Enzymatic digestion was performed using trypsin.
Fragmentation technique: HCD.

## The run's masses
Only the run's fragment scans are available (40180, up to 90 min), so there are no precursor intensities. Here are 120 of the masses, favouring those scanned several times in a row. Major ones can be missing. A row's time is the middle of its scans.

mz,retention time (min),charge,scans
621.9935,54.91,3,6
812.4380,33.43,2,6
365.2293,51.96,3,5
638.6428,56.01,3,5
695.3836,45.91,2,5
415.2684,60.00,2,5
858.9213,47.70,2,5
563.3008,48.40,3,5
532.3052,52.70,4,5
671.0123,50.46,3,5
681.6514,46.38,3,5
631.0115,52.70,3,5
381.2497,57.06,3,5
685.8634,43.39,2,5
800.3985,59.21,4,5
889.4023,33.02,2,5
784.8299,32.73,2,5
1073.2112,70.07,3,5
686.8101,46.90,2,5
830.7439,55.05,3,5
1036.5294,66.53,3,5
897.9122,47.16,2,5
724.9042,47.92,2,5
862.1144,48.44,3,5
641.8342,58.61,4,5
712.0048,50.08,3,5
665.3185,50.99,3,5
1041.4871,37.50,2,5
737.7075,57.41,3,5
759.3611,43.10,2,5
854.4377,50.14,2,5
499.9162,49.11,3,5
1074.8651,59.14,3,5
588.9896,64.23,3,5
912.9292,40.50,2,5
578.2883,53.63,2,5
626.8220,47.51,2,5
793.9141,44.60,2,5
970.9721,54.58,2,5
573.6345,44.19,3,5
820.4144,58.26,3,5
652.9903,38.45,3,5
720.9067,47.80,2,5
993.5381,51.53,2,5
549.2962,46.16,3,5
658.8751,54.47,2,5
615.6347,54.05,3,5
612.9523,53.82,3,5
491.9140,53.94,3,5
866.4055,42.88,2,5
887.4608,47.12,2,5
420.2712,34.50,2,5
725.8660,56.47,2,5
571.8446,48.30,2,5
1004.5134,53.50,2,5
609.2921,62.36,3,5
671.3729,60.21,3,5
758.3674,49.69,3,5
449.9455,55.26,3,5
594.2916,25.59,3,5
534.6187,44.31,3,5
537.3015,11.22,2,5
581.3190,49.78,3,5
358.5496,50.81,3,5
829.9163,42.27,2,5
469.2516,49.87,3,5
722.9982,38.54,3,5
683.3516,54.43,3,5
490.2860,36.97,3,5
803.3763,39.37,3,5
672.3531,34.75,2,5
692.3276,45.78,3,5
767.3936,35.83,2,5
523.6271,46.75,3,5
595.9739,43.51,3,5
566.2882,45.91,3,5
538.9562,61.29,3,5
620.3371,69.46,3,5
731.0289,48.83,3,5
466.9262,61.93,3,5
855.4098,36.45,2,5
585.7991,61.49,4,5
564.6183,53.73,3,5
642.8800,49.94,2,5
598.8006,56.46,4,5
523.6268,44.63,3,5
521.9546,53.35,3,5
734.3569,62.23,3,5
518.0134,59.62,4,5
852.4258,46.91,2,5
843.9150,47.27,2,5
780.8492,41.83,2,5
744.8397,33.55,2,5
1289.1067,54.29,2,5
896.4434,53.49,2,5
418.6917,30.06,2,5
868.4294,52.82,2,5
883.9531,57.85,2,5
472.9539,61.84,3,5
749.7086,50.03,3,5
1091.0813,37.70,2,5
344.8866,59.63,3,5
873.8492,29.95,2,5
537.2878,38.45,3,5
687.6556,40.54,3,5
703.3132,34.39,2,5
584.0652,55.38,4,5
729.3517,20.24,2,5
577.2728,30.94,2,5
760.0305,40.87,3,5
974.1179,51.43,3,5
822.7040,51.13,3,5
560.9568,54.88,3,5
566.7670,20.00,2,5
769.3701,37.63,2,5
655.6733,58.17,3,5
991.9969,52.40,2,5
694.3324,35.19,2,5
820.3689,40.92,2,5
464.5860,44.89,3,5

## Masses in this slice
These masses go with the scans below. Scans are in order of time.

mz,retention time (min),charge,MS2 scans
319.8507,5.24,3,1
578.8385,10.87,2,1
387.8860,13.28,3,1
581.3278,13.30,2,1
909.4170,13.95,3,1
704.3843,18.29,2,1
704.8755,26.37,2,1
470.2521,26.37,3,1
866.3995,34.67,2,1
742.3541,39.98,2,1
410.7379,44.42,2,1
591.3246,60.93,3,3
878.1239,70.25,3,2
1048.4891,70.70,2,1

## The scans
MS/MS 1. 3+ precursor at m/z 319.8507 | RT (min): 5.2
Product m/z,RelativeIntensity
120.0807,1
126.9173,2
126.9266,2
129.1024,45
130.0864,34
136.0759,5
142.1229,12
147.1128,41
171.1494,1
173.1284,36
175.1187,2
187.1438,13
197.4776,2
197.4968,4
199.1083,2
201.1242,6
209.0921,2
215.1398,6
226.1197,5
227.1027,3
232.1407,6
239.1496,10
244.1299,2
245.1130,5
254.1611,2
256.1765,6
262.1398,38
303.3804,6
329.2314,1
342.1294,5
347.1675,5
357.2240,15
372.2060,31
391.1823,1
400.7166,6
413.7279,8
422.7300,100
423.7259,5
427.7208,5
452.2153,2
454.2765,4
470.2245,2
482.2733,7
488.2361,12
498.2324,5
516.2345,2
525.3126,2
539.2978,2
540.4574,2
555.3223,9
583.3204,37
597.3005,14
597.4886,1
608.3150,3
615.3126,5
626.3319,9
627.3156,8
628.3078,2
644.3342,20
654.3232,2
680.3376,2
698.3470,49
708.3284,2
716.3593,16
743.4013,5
Labelled peaks: 129.10 = y1-18 | 130.09 = y1-17 | 147.11 = y1 | 173.13 = int TV-28 | 187.14 = a2 | 199.11 = int PE-28 | 201.12 = int TV | 209.09 = int PE-18 | 215.14 = b2 | 227.10 = int PE | 244.13 = y2-18 | 245.11 = y2-17 | 254.16 = int RP | 256.18 = int VR | 262.14 = y2 | 342.13 = int PED | 357.22 = int TVR | 372.21 = y6^2+ | 391.18 = y3 | 413.73 = y7-18^2+ | 422.73 = y7^2+ | 454.28 = int TVRP | 470.22 = y4-18 | 482.27 = int VRPE | 488.24 = y4 | 498.23 = int RPED | 626.33 = y5-18 | 627.32 = y5-17 | 644.33 = y5 | 743.40 = y6
Suggested sequence: ITVRPEDK
Probability correct: 99%
Other candidates: n/a

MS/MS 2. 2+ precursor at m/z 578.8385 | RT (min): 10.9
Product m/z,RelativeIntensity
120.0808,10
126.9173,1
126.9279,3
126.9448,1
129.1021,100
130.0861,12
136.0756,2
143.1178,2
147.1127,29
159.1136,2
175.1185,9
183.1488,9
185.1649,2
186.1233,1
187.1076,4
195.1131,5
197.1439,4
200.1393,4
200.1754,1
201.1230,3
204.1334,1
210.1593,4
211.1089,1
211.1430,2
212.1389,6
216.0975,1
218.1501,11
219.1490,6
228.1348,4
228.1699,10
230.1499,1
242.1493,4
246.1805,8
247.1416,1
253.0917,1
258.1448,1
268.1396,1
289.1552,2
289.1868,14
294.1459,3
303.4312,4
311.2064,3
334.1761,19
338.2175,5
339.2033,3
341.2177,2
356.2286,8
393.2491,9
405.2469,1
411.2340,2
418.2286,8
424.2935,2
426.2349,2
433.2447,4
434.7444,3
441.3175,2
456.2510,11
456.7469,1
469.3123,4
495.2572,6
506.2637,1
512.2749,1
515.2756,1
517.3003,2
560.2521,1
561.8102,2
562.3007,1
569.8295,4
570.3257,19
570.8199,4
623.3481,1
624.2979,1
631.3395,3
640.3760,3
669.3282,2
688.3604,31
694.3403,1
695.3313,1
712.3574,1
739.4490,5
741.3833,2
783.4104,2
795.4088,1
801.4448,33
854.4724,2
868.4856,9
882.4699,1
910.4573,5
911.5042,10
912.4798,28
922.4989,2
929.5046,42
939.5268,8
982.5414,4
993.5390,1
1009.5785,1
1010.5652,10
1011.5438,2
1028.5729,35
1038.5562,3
Labelled peaks: 129.10 = y1-18 | 130.09 = y1-17 | 147.11 = y1 | 200.14 = y2-18 | 200.18 = a2 | 201.12 = y2-17 | 210.16 = b2-18 | 211.14 = b2-17 | 218.15 = y2 | 228.13 = int VQ | 228.17 = b2 | 242.15 = int QL | 289.19 = y3 | 338.22 = b3-18 | 339.20 = b3-17 | 341.22 = int VQL | 356.23 = b3 | 418.23 = y4 | 426.23 = b8-17^2+ | 434.74 = b8^2+ | 441.32 = a4 | 456.25 = y9-18^2+ | 456.75 = y9-17^2+ | 469.31 = b4 | 517.30 = y5 | 569.83 = prec-18^2+ | 570.33 = prec-17^2+ | 623.35 = b6-17 | 631.34 = y6 | 640.38 = b6 | 688.36 = y7 | 739.45 = b7 | 801.44 = y8 | 868.49 = b8 | 912.48 = y9-17 | 922.50 = b9-17 | 929.50 = y9 | 939.53 = b9 | 993.54 = b10-17 | 1010.57 = b10 | 1011.54 = y10-17 | 1028.57 = y10
Suggested sequence: KVQLGNVEAAK
Probability correct: 99%
Other candidates: n/a

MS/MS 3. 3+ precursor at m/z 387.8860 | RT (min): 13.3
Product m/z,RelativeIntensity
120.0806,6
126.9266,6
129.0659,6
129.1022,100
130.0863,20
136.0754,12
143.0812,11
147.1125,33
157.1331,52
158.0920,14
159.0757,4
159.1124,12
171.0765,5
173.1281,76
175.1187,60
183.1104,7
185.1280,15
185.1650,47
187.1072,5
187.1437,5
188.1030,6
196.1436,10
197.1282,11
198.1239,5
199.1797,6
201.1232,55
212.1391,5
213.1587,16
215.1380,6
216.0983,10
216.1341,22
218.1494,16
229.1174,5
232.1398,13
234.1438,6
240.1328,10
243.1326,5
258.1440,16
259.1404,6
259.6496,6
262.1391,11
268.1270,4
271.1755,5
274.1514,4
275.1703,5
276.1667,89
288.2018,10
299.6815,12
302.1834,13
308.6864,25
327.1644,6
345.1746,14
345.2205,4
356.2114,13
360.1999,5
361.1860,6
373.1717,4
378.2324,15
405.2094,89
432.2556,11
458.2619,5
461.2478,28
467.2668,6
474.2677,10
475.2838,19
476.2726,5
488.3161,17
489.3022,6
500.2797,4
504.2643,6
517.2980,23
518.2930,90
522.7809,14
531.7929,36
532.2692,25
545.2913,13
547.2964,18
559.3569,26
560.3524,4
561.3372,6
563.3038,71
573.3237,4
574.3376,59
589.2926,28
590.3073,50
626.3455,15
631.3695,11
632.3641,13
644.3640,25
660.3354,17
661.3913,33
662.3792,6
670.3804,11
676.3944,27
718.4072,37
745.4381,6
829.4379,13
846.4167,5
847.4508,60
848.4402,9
Labelled peaks: 158.09 = y1-17 | 159.11 = a2 | 175.12 = y1 | 187.11 = b2 | 259.14 = y2-17 | 259.65 = y4^2+ | 276.17 = y2 | 327.16 = int SKE-18 | 345.17 = int SKE | 405.21 = y3 | 458.26 = int KESL | 500.28 = y4-18 | 518.29 = y4 | 531.79 = y9^2+ | 626.35 = b6-18 | 644.36 = b6 | 718.41 = y6 | 829.44 = y7-18 | 847.45 = y7
Suggested sequence: VSKESLLETR
Probability correct: 99%
Other candidates: n/a

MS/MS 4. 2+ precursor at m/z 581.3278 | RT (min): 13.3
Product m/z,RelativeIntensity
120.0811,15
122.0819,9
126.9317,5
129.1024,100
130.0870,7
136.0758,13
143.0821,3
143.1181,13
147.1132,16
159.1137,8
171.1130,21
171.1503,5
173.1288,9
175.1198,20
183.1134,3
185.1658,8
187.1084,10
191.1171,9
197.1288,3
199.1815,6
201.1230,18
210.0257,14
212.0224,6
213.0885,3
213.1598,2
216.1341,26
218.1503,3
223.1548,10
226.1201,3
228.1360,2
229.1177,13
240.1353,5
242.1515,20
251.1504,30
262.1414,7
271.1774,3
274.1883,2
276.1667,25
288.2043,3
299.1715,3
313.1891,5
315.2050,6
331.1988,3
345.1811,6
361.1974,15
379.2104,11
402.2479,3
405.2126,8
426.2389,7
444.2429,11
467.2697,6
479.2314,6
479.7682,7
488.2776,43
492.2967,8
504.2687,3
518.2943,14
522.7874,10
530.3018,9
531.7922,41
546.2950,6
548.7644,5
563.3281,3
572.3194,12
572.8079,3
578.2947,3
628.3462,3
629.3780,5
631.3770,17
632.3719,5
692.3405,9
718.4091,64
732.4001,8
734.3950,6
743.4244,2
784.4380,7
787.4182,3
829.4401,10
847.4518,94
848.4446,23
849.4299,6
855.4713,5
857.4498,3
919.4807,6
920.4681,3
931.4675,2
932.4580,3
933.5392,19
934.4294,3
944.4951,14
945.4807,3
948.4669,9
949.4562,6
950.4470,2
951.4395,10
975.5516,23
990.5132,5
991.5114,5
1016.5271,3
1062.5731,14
The same neutral mass as scan 3, at another charge and at about the same time. Recurring here: that scan's b2, y1, y2, y3, y4, y6, y7 and y9^2+.
Labelled peaks: 159.11 = a2 | 175.12 = y1 | 187.11 = b2 | 276.17 = y2 | 315.21 = b3 | 405.21 = y3 | 426.24 = b4-18 | 444.24 = b4 | 479.77 = y8-17^2+ | 488.28 = y8^2+ | 518.29 = y4 | 522.79 = y9-18^2+ | 531.79 = y9^2+ | 572.32 = prec-18^2+ | 572.81 = prec-17^2+ | 631.38 = y5 | 718.41 = y6 | 829.44 = y7-18 | 847.45 = y7 | 975.55 = y8 | 1062.57 = y9
Suggested sequence: VSKESLLETR
Probability correct: 99%
Other candidates: n/a
Likely interfering peptide: AFSNNVQQVR (2+), giving 274.19 = y2 | 402.25 = y3 | 530.30 = y4 | 629.38 = y5 | 944.50 = y8

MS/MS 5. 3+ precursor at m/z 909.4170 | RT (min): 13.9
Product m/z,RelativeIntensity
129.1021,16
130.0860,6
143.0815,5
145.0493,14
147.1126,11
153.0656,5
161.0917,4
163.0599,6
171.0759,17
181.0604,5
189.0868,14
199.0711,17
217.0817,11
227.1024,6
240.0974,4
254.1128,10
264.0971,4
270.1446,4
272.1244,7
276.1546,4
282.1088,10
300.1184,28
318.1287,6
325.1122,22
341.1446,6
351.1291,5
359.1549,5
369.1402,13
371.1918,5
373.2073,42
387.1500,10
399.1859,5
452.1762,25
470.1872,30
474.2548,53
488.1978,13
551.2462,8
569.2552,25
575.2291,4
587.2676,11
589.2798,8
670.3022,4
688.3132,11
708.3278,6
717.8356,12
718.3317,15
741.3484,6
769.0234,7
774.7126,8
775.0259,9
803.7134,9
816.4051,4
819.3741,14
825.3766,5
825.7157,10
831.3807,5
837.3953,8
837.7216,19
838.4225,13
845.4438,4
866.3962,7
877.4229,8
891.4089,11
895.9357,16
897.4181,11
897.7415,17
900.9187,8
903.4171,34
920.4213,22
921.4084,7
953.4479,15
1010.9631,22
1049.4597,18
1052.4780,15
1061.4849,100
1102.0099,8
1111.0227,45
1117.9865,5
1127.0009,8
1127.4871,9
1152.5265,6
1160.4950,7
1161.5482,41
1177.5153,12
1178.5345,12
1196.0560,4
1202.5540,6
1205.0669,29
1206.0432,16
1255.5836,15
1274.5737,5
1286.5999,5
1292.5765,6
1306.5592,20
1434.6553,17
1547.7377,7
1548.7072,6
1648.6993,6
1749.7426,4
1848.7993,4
Labelled peaks: 129.10 = y1-18 | 130.09 = y1-17 | 147.11 = y1 | 189.09 = a2 | 199.07 = b2-18 | 217.08 = b2 | 227.10 = int PE | 276.15 = y2 | 300.12 = b3-18 | 318.13 = b3 | 359.15 = int DDK | 373.21 = y3 | 387.15 = b4-18 | 474.25 = y4 | 488.20 = b5-18 | 587.27 = b6-18 | 589.28 = y5 | 688.31 = b7-18 | 717.84 = y12^2+ | 718.33 = y6 | 803.71 = y21^3+ | 819.37 = y7 | 837.40 = y22^3+ | 838.42 = y14^2+ | 866.40 = y23^3+ | 895.94 = y15^2+ | 903.42 = prec-18^3+ | 920.42 = y8 | 953.45 = y16^2+ | 1010.96 = y17^2+ | 1049.46 = y9 | 1052.48 = y18-18^2+ | 1061.48 = y18^2+ | 1102.01 = y19-18^2+ | 1111.02 = y19^2+ | 1117.99 = b20-18^2+ | 1127.00 = b20^2+ | 1152.53 = y20-18^2+ | 1160.50 = y10-17 | 1161.55 = y20^2+ | 1177.52 = y10 | 1196.06 = y21-18^2+ | 1205.07 = y21^2+ | 1255.58 = y22^2+ | 1274.57 = b12-18 | 1292.58 = b12 | 1306.56 = y11 | 1434.66 = y12 | 1547.74 = y13
Suggested sequence: ESTSTVTDDDKIKEQETTEDTPEK
Probability correct: 99%
Other candidates: n/a

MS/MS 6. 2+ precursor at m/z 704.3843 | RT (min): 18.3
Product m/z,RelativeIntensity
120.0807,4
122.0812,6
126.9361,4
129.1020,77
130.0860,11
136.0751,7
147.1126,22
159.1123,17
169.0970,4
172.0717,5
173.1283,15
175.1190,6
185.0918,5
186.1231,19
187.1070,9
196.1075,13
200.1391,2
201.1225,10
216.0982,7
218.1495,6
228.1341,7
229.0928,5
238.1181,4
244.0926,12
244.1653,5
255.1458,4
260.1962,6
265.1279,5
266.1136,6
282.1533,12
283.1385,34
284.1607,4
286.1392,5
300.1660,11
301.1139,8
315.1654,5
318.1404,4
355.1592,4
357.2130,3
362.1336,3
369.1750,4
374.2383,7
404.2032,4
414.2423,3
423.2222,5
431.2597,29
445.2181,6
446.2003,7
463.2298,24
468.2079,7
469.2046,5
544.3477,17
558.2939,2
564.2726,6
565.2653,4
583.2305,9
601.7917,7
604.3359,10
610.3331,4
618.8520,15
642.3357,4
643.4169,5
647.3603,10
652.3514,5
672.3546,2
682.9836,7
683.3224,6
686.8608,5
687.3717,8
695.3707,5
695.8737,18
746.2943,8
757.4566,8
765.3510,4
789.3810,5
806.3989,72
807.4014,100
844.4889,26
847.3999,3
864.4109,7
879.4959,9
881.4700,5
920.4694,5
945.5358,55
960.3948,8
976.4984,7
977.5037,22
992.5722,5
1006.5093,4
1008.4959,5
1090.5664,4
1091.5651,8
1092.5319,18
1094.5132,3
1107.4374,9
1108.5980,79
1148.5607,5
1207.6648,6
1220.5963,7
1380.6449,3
Labelled peaks: 129.10 = y1-18 | 130.09 = y1-17 | 136.08 = imm Y | 147.11 = y1 | 172.07 = b2 | 186.12 = int GK | 200.14 = int NL-28 | 228.13 = int NL | 260.20 = y2 | 282.15 = b3-18 | 283.14 = b3-17 | 300.17 = b3 | 357.21 = y3-17 | 374.24 = y3 | 431.26 = y4 | 445.22 = b4-18 | 446.20 = b4-17 | 463.23 = b4 | 544.35 = y5 | 564.27 = b5 | 610.33 = y11-17^2+ | 618.85 = y11^2+ | 643.42 = y6 | 647.36 = y12^2+ | 695.37 = prec-18^2+ | 695.87 = prec-17^2+ | 757.46 = y7 | 765.35 = b7 | 844.49 = y8 | 847.40 = b8-17 | 864.41 = b8 | 945.54 = y9 | 977.50 = b9 | 1091.57 = y10-17 | 1108.60 = y10 | 1148.56 = b11
Suggested sequence: NGKYTSNVIGNLK
Probability correct: 99%
Other candidates: n/a

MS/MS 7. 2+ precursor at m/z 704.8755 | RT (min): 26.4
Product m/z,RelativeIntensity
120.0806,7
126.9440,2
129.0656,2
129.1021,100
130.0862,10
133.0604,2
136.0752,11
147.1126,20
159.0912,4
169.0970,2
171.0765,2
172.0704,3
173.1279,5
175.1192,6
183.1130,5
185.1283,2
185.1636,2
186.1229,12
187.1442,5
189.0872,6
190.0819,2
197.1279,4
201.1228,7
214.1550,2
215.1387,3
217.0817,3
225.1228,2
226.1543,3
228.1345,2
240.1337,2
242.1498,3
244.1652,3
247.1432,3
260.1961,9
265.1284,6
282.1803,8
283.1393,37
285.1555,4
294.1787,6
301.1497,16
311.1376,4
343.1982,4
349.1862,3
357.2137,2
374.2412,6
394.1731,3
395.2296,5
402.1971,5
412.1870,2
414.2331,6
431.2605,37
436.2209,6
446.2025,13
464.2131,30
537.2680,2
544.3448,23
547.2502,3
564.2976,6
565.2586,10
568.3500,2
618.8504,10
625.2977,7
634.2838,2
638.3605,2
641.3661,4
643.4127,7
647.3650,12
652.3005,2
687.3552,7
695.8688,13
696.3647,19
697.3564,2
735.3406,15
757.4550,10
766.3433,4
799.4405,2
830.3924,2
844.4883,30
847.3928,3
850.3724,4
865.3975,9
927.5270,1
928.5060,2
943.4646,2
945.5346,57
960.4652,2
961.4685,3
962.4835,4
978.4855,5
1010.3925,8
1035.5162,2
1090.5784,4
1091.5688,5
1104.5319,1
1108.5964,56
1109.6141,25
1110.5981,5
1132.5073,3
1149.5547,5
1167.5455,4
Compared with scan 6, the neutral mass is about 0.98 Da heavier. The peaks in common include that scan's y5, y6, y7, y8, y9, y10, y11^2+ and y12^2+. Moved by the same mass: scan 6's b3 to 301.15, b4 to 464.21, b5 to 565.26, b8 to 865.40, b9 to 978.49.
Labelled peaks: 129.10 = y1-18 | 130.09 = y1-17 | 136.08 = imm Y | 147.11 = y1 | 171.08 = int TS-18 | 172.07 = int GN | 186.12 = int GK | 189.09 = int TS | 228.13 = int NL | 260.20 = y2 | 283.14 = b3-18 | 285.16 = int IGN | 301.15 = b3 | 349.19 = int GKY | 357.21 = y3-17 | 374.24 = y3 | 402.20 = int TSNV | 414.23 = y4-17 | 431.26 = y4 | 436.22 = a4 | 446.20 = b4-18 | 464.21 = b4 | 537.27 = a5 | 544.34 = y5 | 547.25 = b5-18 | 565.26 = b5 | 618.85 = y11^2+ | 634.28 = b6-18 | 638.36 = y12-18^2+ | 643.41 = y6 | 647.37 = y12^2+ | 695.87 = prec-18^2+ | 696.36 = prec-17^2+ | 757.46 = y7 | 844.49 = y8 | 847.39 = b8-18 | 865.40 = b8 | 927.53 = y9-18 | 928.51 = y9-17 | 945.53 = y9 | 961.47 = b9-17 | 978.49 = b9 | 1035.52 = b10 | 1090.58 = y10-18 | 1091.57 = y10-17 | 1108.60 = y10 | 1149.55 = b11
Suggested sequence: N(+0.98)GKYTSNVIGNLK
Probability correct: 99%
Other candidates: n/a

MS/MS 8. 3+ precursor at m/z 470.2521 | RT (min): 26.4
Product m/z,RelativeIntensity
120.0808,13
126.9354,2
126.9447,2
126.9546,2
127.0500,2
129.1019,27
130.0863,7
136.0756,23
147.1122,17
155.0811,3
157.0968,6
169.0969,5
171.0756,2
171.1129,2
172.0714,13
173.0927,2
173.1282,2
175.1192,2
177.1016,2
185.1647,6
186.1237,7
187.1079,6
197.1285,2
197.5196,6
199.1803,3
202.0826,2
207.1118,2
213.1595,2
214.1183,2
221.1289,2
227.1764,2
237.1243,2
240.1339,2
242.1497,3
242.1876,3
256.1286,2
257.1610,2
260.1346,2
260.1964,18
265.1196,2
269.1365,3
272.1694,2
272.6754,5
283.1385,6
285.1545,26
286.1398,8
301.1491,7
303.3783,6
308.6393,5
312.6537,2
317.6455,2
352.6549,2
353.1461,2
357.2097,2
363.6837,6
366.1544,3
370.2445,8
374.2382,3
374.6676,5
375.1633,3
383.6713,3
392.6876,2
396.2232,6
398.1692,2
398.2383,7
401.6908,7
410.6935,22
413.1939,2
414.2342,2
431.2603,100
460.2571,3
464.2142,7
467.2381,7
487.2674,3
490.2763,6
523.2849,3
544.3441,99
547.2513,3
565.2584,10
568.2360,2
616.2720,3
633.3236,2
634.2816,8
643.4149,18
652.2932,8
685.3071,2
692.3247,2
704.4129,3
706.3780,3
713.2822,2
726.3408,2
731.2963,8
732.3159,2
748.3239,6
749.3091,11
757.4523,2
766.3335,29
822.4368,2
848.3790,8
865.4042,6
The same neutral mass as scan 7, in a different charge state and at about the same time. Shared peaks include that scan's b8, y1, y2, y3, y4, y5, y6 and y7.
Labelled peaks: 129.10 = y1-18 | 130.09 = y1-17 | 136.08 = imm Y | 147.11 = y1 | 171.11 = int IG | 172.07 = int GN | 185.16 = int VI-28 | 186.12 = int GK | 202.08 = int SN | 213.16 = int VI | 214.12 = int NV | 237.12 = int YT-28 | 242.19 = y2-18 | 260.20 = y2 | 265.12 = int YT | 272.68 = y5^2+ | 285.15 = int IGN | 301.15 = b3 | 317.65 = b6-18^2+ | 357.21 = y3-17 | 374.24 = y3 | 374.67 = b7-18^2+ | 383.67 = b7^2+ | 398.24 = int IGNL | 414.23 = y4-17 | 431.26 = y4 | 464.21 = b4 | 544.34 = y5 | 547.25 = b5-18 | 565.26 = b5 | 634.28 = b6-18 | 643.41 = y6 | 652.29 = b6 | 748.32 = b7-18 | 749.31 = b7-17 | 757.45 = y7 | 766.33 = b7 | 848.38 = b8-17 | 865.40 = b8
Suggested sequence: N(+0.98)GKYTSNVIGNLK
Probability correct: 98%
Other candidates: n/a

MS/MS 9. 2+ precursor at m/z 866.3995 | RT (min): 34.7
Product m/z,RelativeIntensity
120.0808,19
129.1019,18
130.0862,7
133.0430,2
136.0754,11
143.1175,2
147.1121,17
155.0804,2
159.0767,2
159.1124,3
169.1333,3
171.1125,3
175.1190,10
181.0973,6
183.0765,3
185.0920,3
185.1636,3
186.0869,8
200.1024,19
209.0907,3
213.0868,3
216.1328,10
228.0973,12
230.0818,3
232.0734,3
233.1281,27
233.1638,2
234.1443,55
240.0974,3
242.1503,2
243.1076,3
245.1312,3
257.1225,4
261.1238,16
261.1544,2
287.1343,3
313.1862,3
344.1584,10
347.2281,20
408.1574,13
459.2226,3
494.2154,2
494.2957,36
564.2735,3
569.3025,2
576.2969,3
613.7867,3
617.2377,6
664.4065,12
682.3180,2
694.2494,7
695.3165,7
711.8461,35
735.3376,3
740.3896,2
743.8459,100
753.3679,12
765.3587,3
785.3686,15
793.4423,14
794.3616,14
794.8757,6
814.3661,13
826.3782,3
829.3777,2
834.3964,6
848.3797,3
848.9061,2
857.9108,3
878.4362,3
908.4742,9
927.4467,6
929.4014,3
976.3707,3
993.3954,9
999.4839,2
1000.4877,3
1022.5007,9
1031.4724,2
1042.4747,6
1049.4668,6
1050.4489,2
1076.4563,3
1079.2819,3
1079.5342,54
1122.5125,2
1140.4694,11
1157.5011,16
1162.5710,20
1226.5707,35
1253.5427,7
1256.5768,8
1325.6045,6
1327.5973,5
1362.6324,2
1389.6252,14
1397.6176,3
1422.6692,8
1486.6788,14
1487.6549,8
Labelled peaks: 120.08 = imm F | 129.10 = y1-18 | 130.09 = y1-17 | 136.08 = imm Y | 143.12 = int GI-28 | 147.11 = y1 | 171.11 = int GI | 216.13 = y2-18 | 228.10 = b3-18 | 233.13 = int PY-28 | 234.14 = y2 | 261.12 = int PY | 347.23 = y3 | 408.16 = int PYM(+15.99) | 494.30 = y4 | 613.79 = y11^2+ | 664.41 = y6 | 694.25 = int PYM(+15.99)GND | 695.32 = y12^2+ | 711.85 = y13-64^2+ | 735.34 = y13-17^2+ | 743.85 = y13^2+ | 785.37 = y14-18^2+ | 793.44 = y7 | 794.36 = y14^2+ | 829.38 = y15-17^2+ | 834.40 = prec-64^2+ | 908.47 = y8 | 1022.50 = y9 | 1079.53 = y10 | 1162.57 = y11-64 | 1226.57 = y11 | 1389.63 = y12 | 1486.68 = y13
Suggested sequence: GSTPYM(+15.99)GNDEGIFISK
Probability correct: 99%
Other candidates: n/a

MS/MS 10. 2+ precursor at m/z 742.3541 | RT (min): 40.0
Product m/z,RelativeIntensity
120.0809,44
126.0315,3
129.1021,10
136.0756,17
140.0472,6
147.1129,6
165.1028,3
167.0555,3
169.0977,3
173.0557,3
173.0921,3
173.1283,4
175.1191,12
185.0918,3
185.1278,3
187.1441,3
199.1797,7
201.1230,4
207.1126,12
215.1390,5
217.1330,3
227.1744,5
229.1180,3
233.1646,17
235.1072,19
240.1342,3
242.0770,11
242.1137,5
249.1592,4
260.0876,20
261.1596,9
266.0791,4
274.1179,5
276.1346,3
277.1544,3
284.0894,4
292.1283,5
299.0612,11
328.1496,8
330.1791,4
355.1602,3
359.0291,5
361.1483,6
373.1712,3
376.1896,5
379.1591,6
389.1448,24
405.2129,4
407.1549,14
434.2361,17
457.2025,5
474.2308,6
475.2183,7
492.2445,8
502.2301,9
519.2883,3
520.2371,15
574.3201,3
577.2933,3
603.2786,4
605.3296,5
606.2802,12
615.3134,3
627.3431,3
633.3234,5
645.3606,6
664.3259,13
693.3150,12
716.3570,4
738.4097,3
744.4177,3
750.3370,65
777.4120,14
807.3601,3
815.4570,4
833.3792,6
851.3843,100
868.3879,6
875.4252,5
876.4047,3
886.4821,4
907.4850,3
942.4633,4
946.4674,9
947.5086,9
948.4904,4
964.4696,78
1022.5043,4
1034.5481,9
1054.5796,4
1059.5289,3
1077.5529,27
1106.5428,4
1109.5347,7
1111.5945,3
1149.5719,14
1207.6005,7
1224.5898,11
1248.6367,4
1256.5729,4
Labelled peaks: 120.08 = imm F | 173.06 = b2 | 173.09 = int TA | 175.12 = y1 | 187.14 = int IT-28 | 199.18 = int LI-28 | 207.11 = int SF-28 | 215.14 = int IT | 227.17 = int LI | 235.11 = int SF | 242.08 = b3-18 | 260.09 = b3 | 274.12 = int GSF-18 | 292.13 = int GSF | 330.18 = y3-17 | 379.16 = a4 | 389.14 = b4-18 | 405.21 = int GSFL | 407.15 = b4 | 434.24 = y4 | 492.24 = a5 | 502.23 = b5-18 | 520.24 = b5 | 605.33 = a6 | 606.28 = y6 | 615.31 = b6-18 | 633.32 = b6 | 693.32 = y7 | 716.36 = b7-18 | 750.34 = y8 | 833.38 = y9-18 | 851.38 = y9 | 964.47 = y10 | 1077.55 = y11 | 1207.60 = y12-17
Suggested sequence: DGSFLITGSGDSTAR
Probability correct: 99%
Other candidates: n/a
Likely interfering peptide: FLDSDYVAAGAEVK (2+), giving 147.11 = y1 | 261.16 = b2 | 376.19 = b3 | 574.32 = y6 | 645.36 = y7 | 907.49 = y9

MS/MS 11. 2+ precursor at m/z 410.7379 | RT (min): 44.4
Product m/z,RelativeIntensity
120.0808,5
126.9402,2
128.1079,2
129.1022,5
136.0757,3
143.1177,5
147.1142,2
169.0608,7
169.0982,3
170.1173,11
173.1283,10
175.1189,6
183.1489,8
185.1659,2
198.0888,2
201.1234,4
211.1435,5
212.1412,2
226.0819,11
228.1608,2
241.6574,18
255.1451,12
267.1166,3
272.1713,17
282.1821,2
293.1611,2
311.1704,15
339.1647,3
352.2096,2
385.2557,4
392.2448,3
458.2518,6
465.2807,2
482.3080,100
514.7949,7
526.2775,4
Labelled peaks: 175.12 = y1 | 183.15 = int LP-28 | 198.09 = a2 | 211.14 = int LP | 226.08 = b2 | 241.66 = y4^2+ | 311.17 = a3 | 339.16 = b3 | 385.26 = y3 | 465.28 = y4-17 | 482.31 = y4
Suggested sequence: (-17.03)-QNLPPLR
Probability correct: 40%
Other candidates: another sequence or form (prob. 60%)

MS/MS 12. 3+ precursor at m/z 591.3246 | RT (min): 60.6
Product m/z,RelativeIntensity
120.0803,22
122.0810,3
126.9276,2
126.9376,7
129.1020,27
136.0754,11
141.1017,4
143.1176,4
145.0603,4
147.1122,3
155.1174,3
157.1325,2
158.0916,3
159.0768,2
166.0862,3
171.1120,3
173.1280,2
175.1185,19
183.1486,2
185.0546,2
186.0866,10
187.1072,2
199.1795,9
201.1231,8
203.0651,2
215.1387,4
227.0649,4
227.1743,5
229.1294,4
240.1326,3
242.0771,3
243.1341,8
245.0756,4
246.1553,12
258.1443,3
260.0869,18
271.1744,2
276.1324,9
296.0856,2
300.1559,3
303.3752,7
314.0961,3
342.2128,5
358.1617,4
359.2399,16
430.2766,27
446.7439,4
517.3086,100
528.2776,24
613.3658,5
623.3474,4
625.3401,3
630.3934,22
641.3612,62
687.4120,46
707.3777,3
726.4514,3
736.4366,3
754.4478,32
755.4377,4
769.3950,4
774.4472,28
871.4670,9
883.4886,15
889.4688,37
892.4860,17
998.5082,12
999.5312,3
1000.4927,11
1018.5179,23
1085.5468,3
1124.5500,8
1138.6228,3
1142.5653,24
Labelled peaks: 143.12 = int GL-28 | 145.06 = int SG | 158.09 = y1-17 | 159.08 = int SA | 171.11 = int GL | 173.13 = int LS-28 | 175.12 = y1 | 185.05 = int DS-18 | 199.18 = int LL-28 | 201.12 = int LS | 203.07 = int DS | 215.14 = int EL-28 | 227.06 = int ED-18 | 227.17 = int LL | 229.13 = y2-17 | 240.13 = int SGL-18 | 242.08 = int DSG-18 | 243.13 = int EL | 245.08 = int ED | 246.16 = y2 | 258.14 = int SGL | 260.09 = int DSG | 271.17 = b3 | 300.16 = int GEL | 342.21 = b4 | 358.16 = int LED | 359.24 = y3 | 430.28 = y4 | 517.31 = y5 | 528.28 = b6 | 613.37 = y6-17 | 623.35 = b7-18 | 630.39 = y6 | 641.36 = b7 | 687.41 = y7 | 726.45 = a8 | 736.44 = b8-18 | 754.45 = b8 | 774.45 = y8 | 871.47 = y9-18 | 883.49 = b9 | 889.47 = y9 | 998.51 = b10 | 1018.52 = y10 | 1085.55 = b11 | 1124.55 = b12-18 | 1142.57 = b12
Suggested sequence: KAAAGELLEDSGLSALAR
Probability correct: 99%
Other candidates: n/a

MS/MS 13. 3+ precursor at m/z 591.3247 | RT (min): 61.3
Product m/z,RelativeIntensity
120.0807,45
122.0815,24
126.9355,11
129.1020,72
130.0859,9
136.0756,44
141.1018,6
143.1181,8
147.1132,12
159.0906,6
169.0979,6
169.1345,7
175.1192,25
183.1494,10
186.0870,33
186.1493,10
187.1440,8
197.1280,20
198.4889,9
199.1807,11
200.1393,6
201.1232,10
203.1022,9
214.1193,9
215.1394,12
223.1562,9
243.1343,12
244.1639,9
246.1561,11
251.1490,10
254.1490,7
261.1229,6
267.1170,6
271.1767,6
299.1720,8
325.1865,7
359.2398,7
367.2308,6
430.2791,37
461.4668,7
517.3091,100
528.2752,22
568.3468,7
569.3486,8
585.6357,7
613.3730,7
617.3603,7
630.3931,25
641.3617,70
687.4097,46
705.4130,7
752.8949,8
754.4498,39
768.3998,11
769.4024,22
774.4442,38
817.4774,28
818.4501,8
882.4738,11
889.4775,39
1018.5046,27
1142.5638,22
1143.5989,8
Same precursor as scan 12. The peaks in common include that scan's y3, y4, y5, y6, y7, y8, y9 and y10.
Labelled peaks: 175.12 = y1 | 200.14 = b2 | 201.12 = int LS | 214.12 = int AAA | 215.14 = int EL-28 | 243.13 = int EL | 246.16 = y2 | 254.15 = b3-17 | 271.18 = b3 | 325.19 = b4-17 | 359.24 = y3 | 430.28 = y4 | 517.31 = y5 | 528.28 = b6 | 613.37 = y6-17 | 630.39 = y6 | 641.36 = b7 | 687.41 = y7 | 754.45 = b8 | 774.44 = y8 | 889.48 = y9 | 1018.50 = y10 | 1142.56 = b12
Suggested sequence: KAAAGELLEDSGLSALAR
Probability correct: 99%
Other candidates: n/a

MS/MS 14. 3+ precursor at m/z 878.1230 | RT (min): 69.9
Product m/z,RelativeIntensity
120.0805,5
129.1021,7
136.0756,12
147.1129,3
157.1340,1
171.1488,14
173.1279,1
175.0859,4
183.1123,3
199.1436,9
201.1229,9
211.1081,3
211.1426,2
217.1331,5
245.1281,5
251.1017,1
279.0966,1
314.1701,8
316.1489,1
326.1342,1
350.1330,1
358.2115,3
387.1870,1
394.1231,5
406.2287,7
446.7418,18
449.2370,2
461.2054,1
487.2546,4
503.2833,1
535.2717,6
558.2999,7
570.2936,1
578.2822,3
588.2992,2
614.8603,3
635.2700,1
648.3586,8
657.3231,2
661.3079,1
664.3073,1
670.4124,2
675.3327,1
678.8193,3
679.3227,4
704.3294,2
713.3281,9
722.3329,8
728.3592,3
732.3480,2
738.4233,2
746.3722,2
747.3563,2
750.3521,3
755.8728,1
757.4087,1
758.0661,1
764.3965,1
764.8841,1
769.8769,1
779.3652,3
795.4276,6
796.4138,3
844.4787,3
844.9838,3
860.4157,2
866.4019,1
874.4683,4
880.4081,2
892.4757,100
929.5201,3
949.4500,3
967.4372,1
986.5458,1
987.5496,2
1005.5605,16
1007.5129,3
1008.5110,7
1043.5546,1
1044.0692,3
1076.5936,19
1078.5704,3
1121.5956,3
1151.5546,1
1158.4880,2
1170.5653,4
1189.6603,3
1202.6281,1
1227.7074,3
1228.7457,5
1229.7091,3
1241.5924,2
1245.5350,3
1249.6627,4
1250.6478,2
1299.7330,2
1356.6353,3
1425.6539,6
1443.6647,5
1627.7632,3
Labelled peaks: 120.08 = imm F | 129.10 = y1-18 | 136.08 = imm Y | 147.11 = y1 | 171.15 = a2 | 199.14 = b2 | 201.12 = y2-17 | 211.14 = int IP | 217.13 = int PF-28 | 245.13 = int PF | 251.10 = int DY-28 | 279.10 = int DY | 314.17 = b3 | 316.15 = int DSL | 350.13 = int YAD | 358.21 = int IPF | 387.19 = int ADSL | 406.23 = y4 | 446.74 = y8^2+ | 487.25 = int PFLE | 503.28 = y9^2+ | 535.27 = y5 | 578.28 = b5 | 588.30 = int PFLET | 648.36 = y6 | 661.31 = b6-18 | 675.33 = int PFLETS | 678.82 = b12^2+ | 679.32 = b6 | 713.33 = b13-18^2+ | 722.33 = b13^2+ | 732.35 = b7-18 | 769.88 = b14-18^2+ | 795.43 = y7 | 874.47 = y8-18 | 892.48 = y8 | 987.55 = y9-18 | 1005.56 = y9 | 1007.51 = b9 | 1076.59 = y10 | 1078.57 = y20^2+ | 1170.57 = b10 | 1241.59 = b11 | 1356.64 = b12 | 1425.65 = b13-18 | 1443.66 = b13 | 1627.76 = b15
Suggested sequence: VVDYTTAKEYADSLAIPFLETSAK
Probability correct: 90%
Other candidates: n/a

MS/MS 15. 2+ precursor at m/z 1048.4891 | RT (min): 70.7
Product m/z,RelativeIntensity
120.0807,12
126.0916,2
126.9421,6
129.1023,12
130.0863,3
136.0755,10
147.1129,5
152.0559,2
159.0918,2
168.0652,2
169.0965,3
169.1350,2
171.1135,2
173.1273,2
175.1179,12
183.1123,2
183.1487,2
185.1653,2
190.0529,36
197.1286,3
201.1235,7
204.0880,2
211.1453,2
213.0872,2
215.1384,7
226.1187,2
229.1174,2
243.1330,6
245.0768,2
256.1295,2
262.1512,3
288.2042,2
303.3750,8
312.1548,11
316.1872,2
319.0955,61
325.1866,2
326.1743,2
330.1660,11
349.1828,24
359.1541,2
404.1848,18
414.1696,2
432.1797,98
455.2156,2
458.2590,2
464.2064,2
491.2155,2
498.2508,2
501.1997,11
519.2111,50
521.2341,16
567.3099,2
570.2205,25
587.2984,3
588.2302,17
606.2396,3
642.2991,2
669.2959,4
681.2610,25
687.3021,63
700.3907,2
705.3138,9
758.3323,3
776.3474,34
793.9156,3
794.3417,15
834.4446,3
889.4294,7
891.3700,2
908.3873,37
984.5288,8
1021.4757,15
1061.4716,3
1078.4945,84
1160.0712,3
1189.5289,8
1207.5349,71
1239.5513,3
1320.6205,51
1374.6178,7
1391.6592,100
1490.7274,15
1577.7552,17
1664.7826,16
Labelled peaks: 171.11 = int VA | 173.13 = int LS-28 | 175.12 = y1 | 183.11 = int LS-18 | 190.05 = b1 | 201.12 = int LS | 215.14 = int EL-28 | 243.13 = int EL | 262.15 = y2 | 312.15 = int ELS-18 | 319.10 = b2 | 330.17 = int ELS | 349.18 = y3 | 404.18 = a3 | 414.17 = b3-18 | 432.18 = b3 | 455.22 = b4-64 | 464.21 = y4 | 491.22 = a4 | 501.20 = b4-18 | 519.21 = b4 | 521.23 = y5 | 588.23 = b5-18 | 606.24 = b5 | 681.26 = y6 | 687.30 = b6-18 | 705.31 = b6 | 758.33 = b7-18 | 776.35 = b7 | 794.34 = y7 | 889.43 = b8 | 891.37 = y8-17 | 908.39 = y8 | 1021.48 = y9 | 1061.47 = y10-17 | 1078.49 = y10 | 1189.53 = y11-18 | 1207.53 = y11 | 1320.62 = y12 | 1374.62 = y13-17 | 1391.66 = y13 | 1490.73 = y14 | 1577.76 = y15 | 1664.78 = y16
Suggested sequence: (+42.01)-M(+15.99)ELSSVAIEGLNLC(+57.02)GDSSR
Probability correct: 99%
Other candidates: n/a

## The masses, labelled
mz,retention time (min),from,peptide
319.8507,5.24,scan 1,ITVRPEDK
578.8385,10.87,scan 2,KVQLGNVEAAK
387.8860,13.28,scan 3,VSKESLLETR
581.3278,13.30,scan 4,VSKESLLETR
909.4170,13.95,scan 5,ESTSTVTDDDKIKEQETTEDTPEK
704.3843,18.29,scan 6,NGKYTSNVIGNLK
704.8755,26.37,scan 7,N(+0.98)GKYTSNVIGNLK
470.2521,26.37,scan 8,N(+0.98)GKYTSNVIGNLK
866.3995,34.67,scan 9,GSTPYM(+15.99)GNDEGIFISK
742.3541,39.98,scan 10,DGSFLITGSGDSTAR
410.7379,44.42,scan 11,(-17.03)-QNLPPLR (only a guess)
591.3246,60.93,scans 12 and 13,KAAAGELLEDSGLSALAR
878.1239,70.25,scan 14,VVDYTTAKEYADSLAIPFLETSAK
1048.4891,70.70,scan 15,(+42.01)-M(+15.99)ELSSVAIEGLNLC(+57.02)GDSSR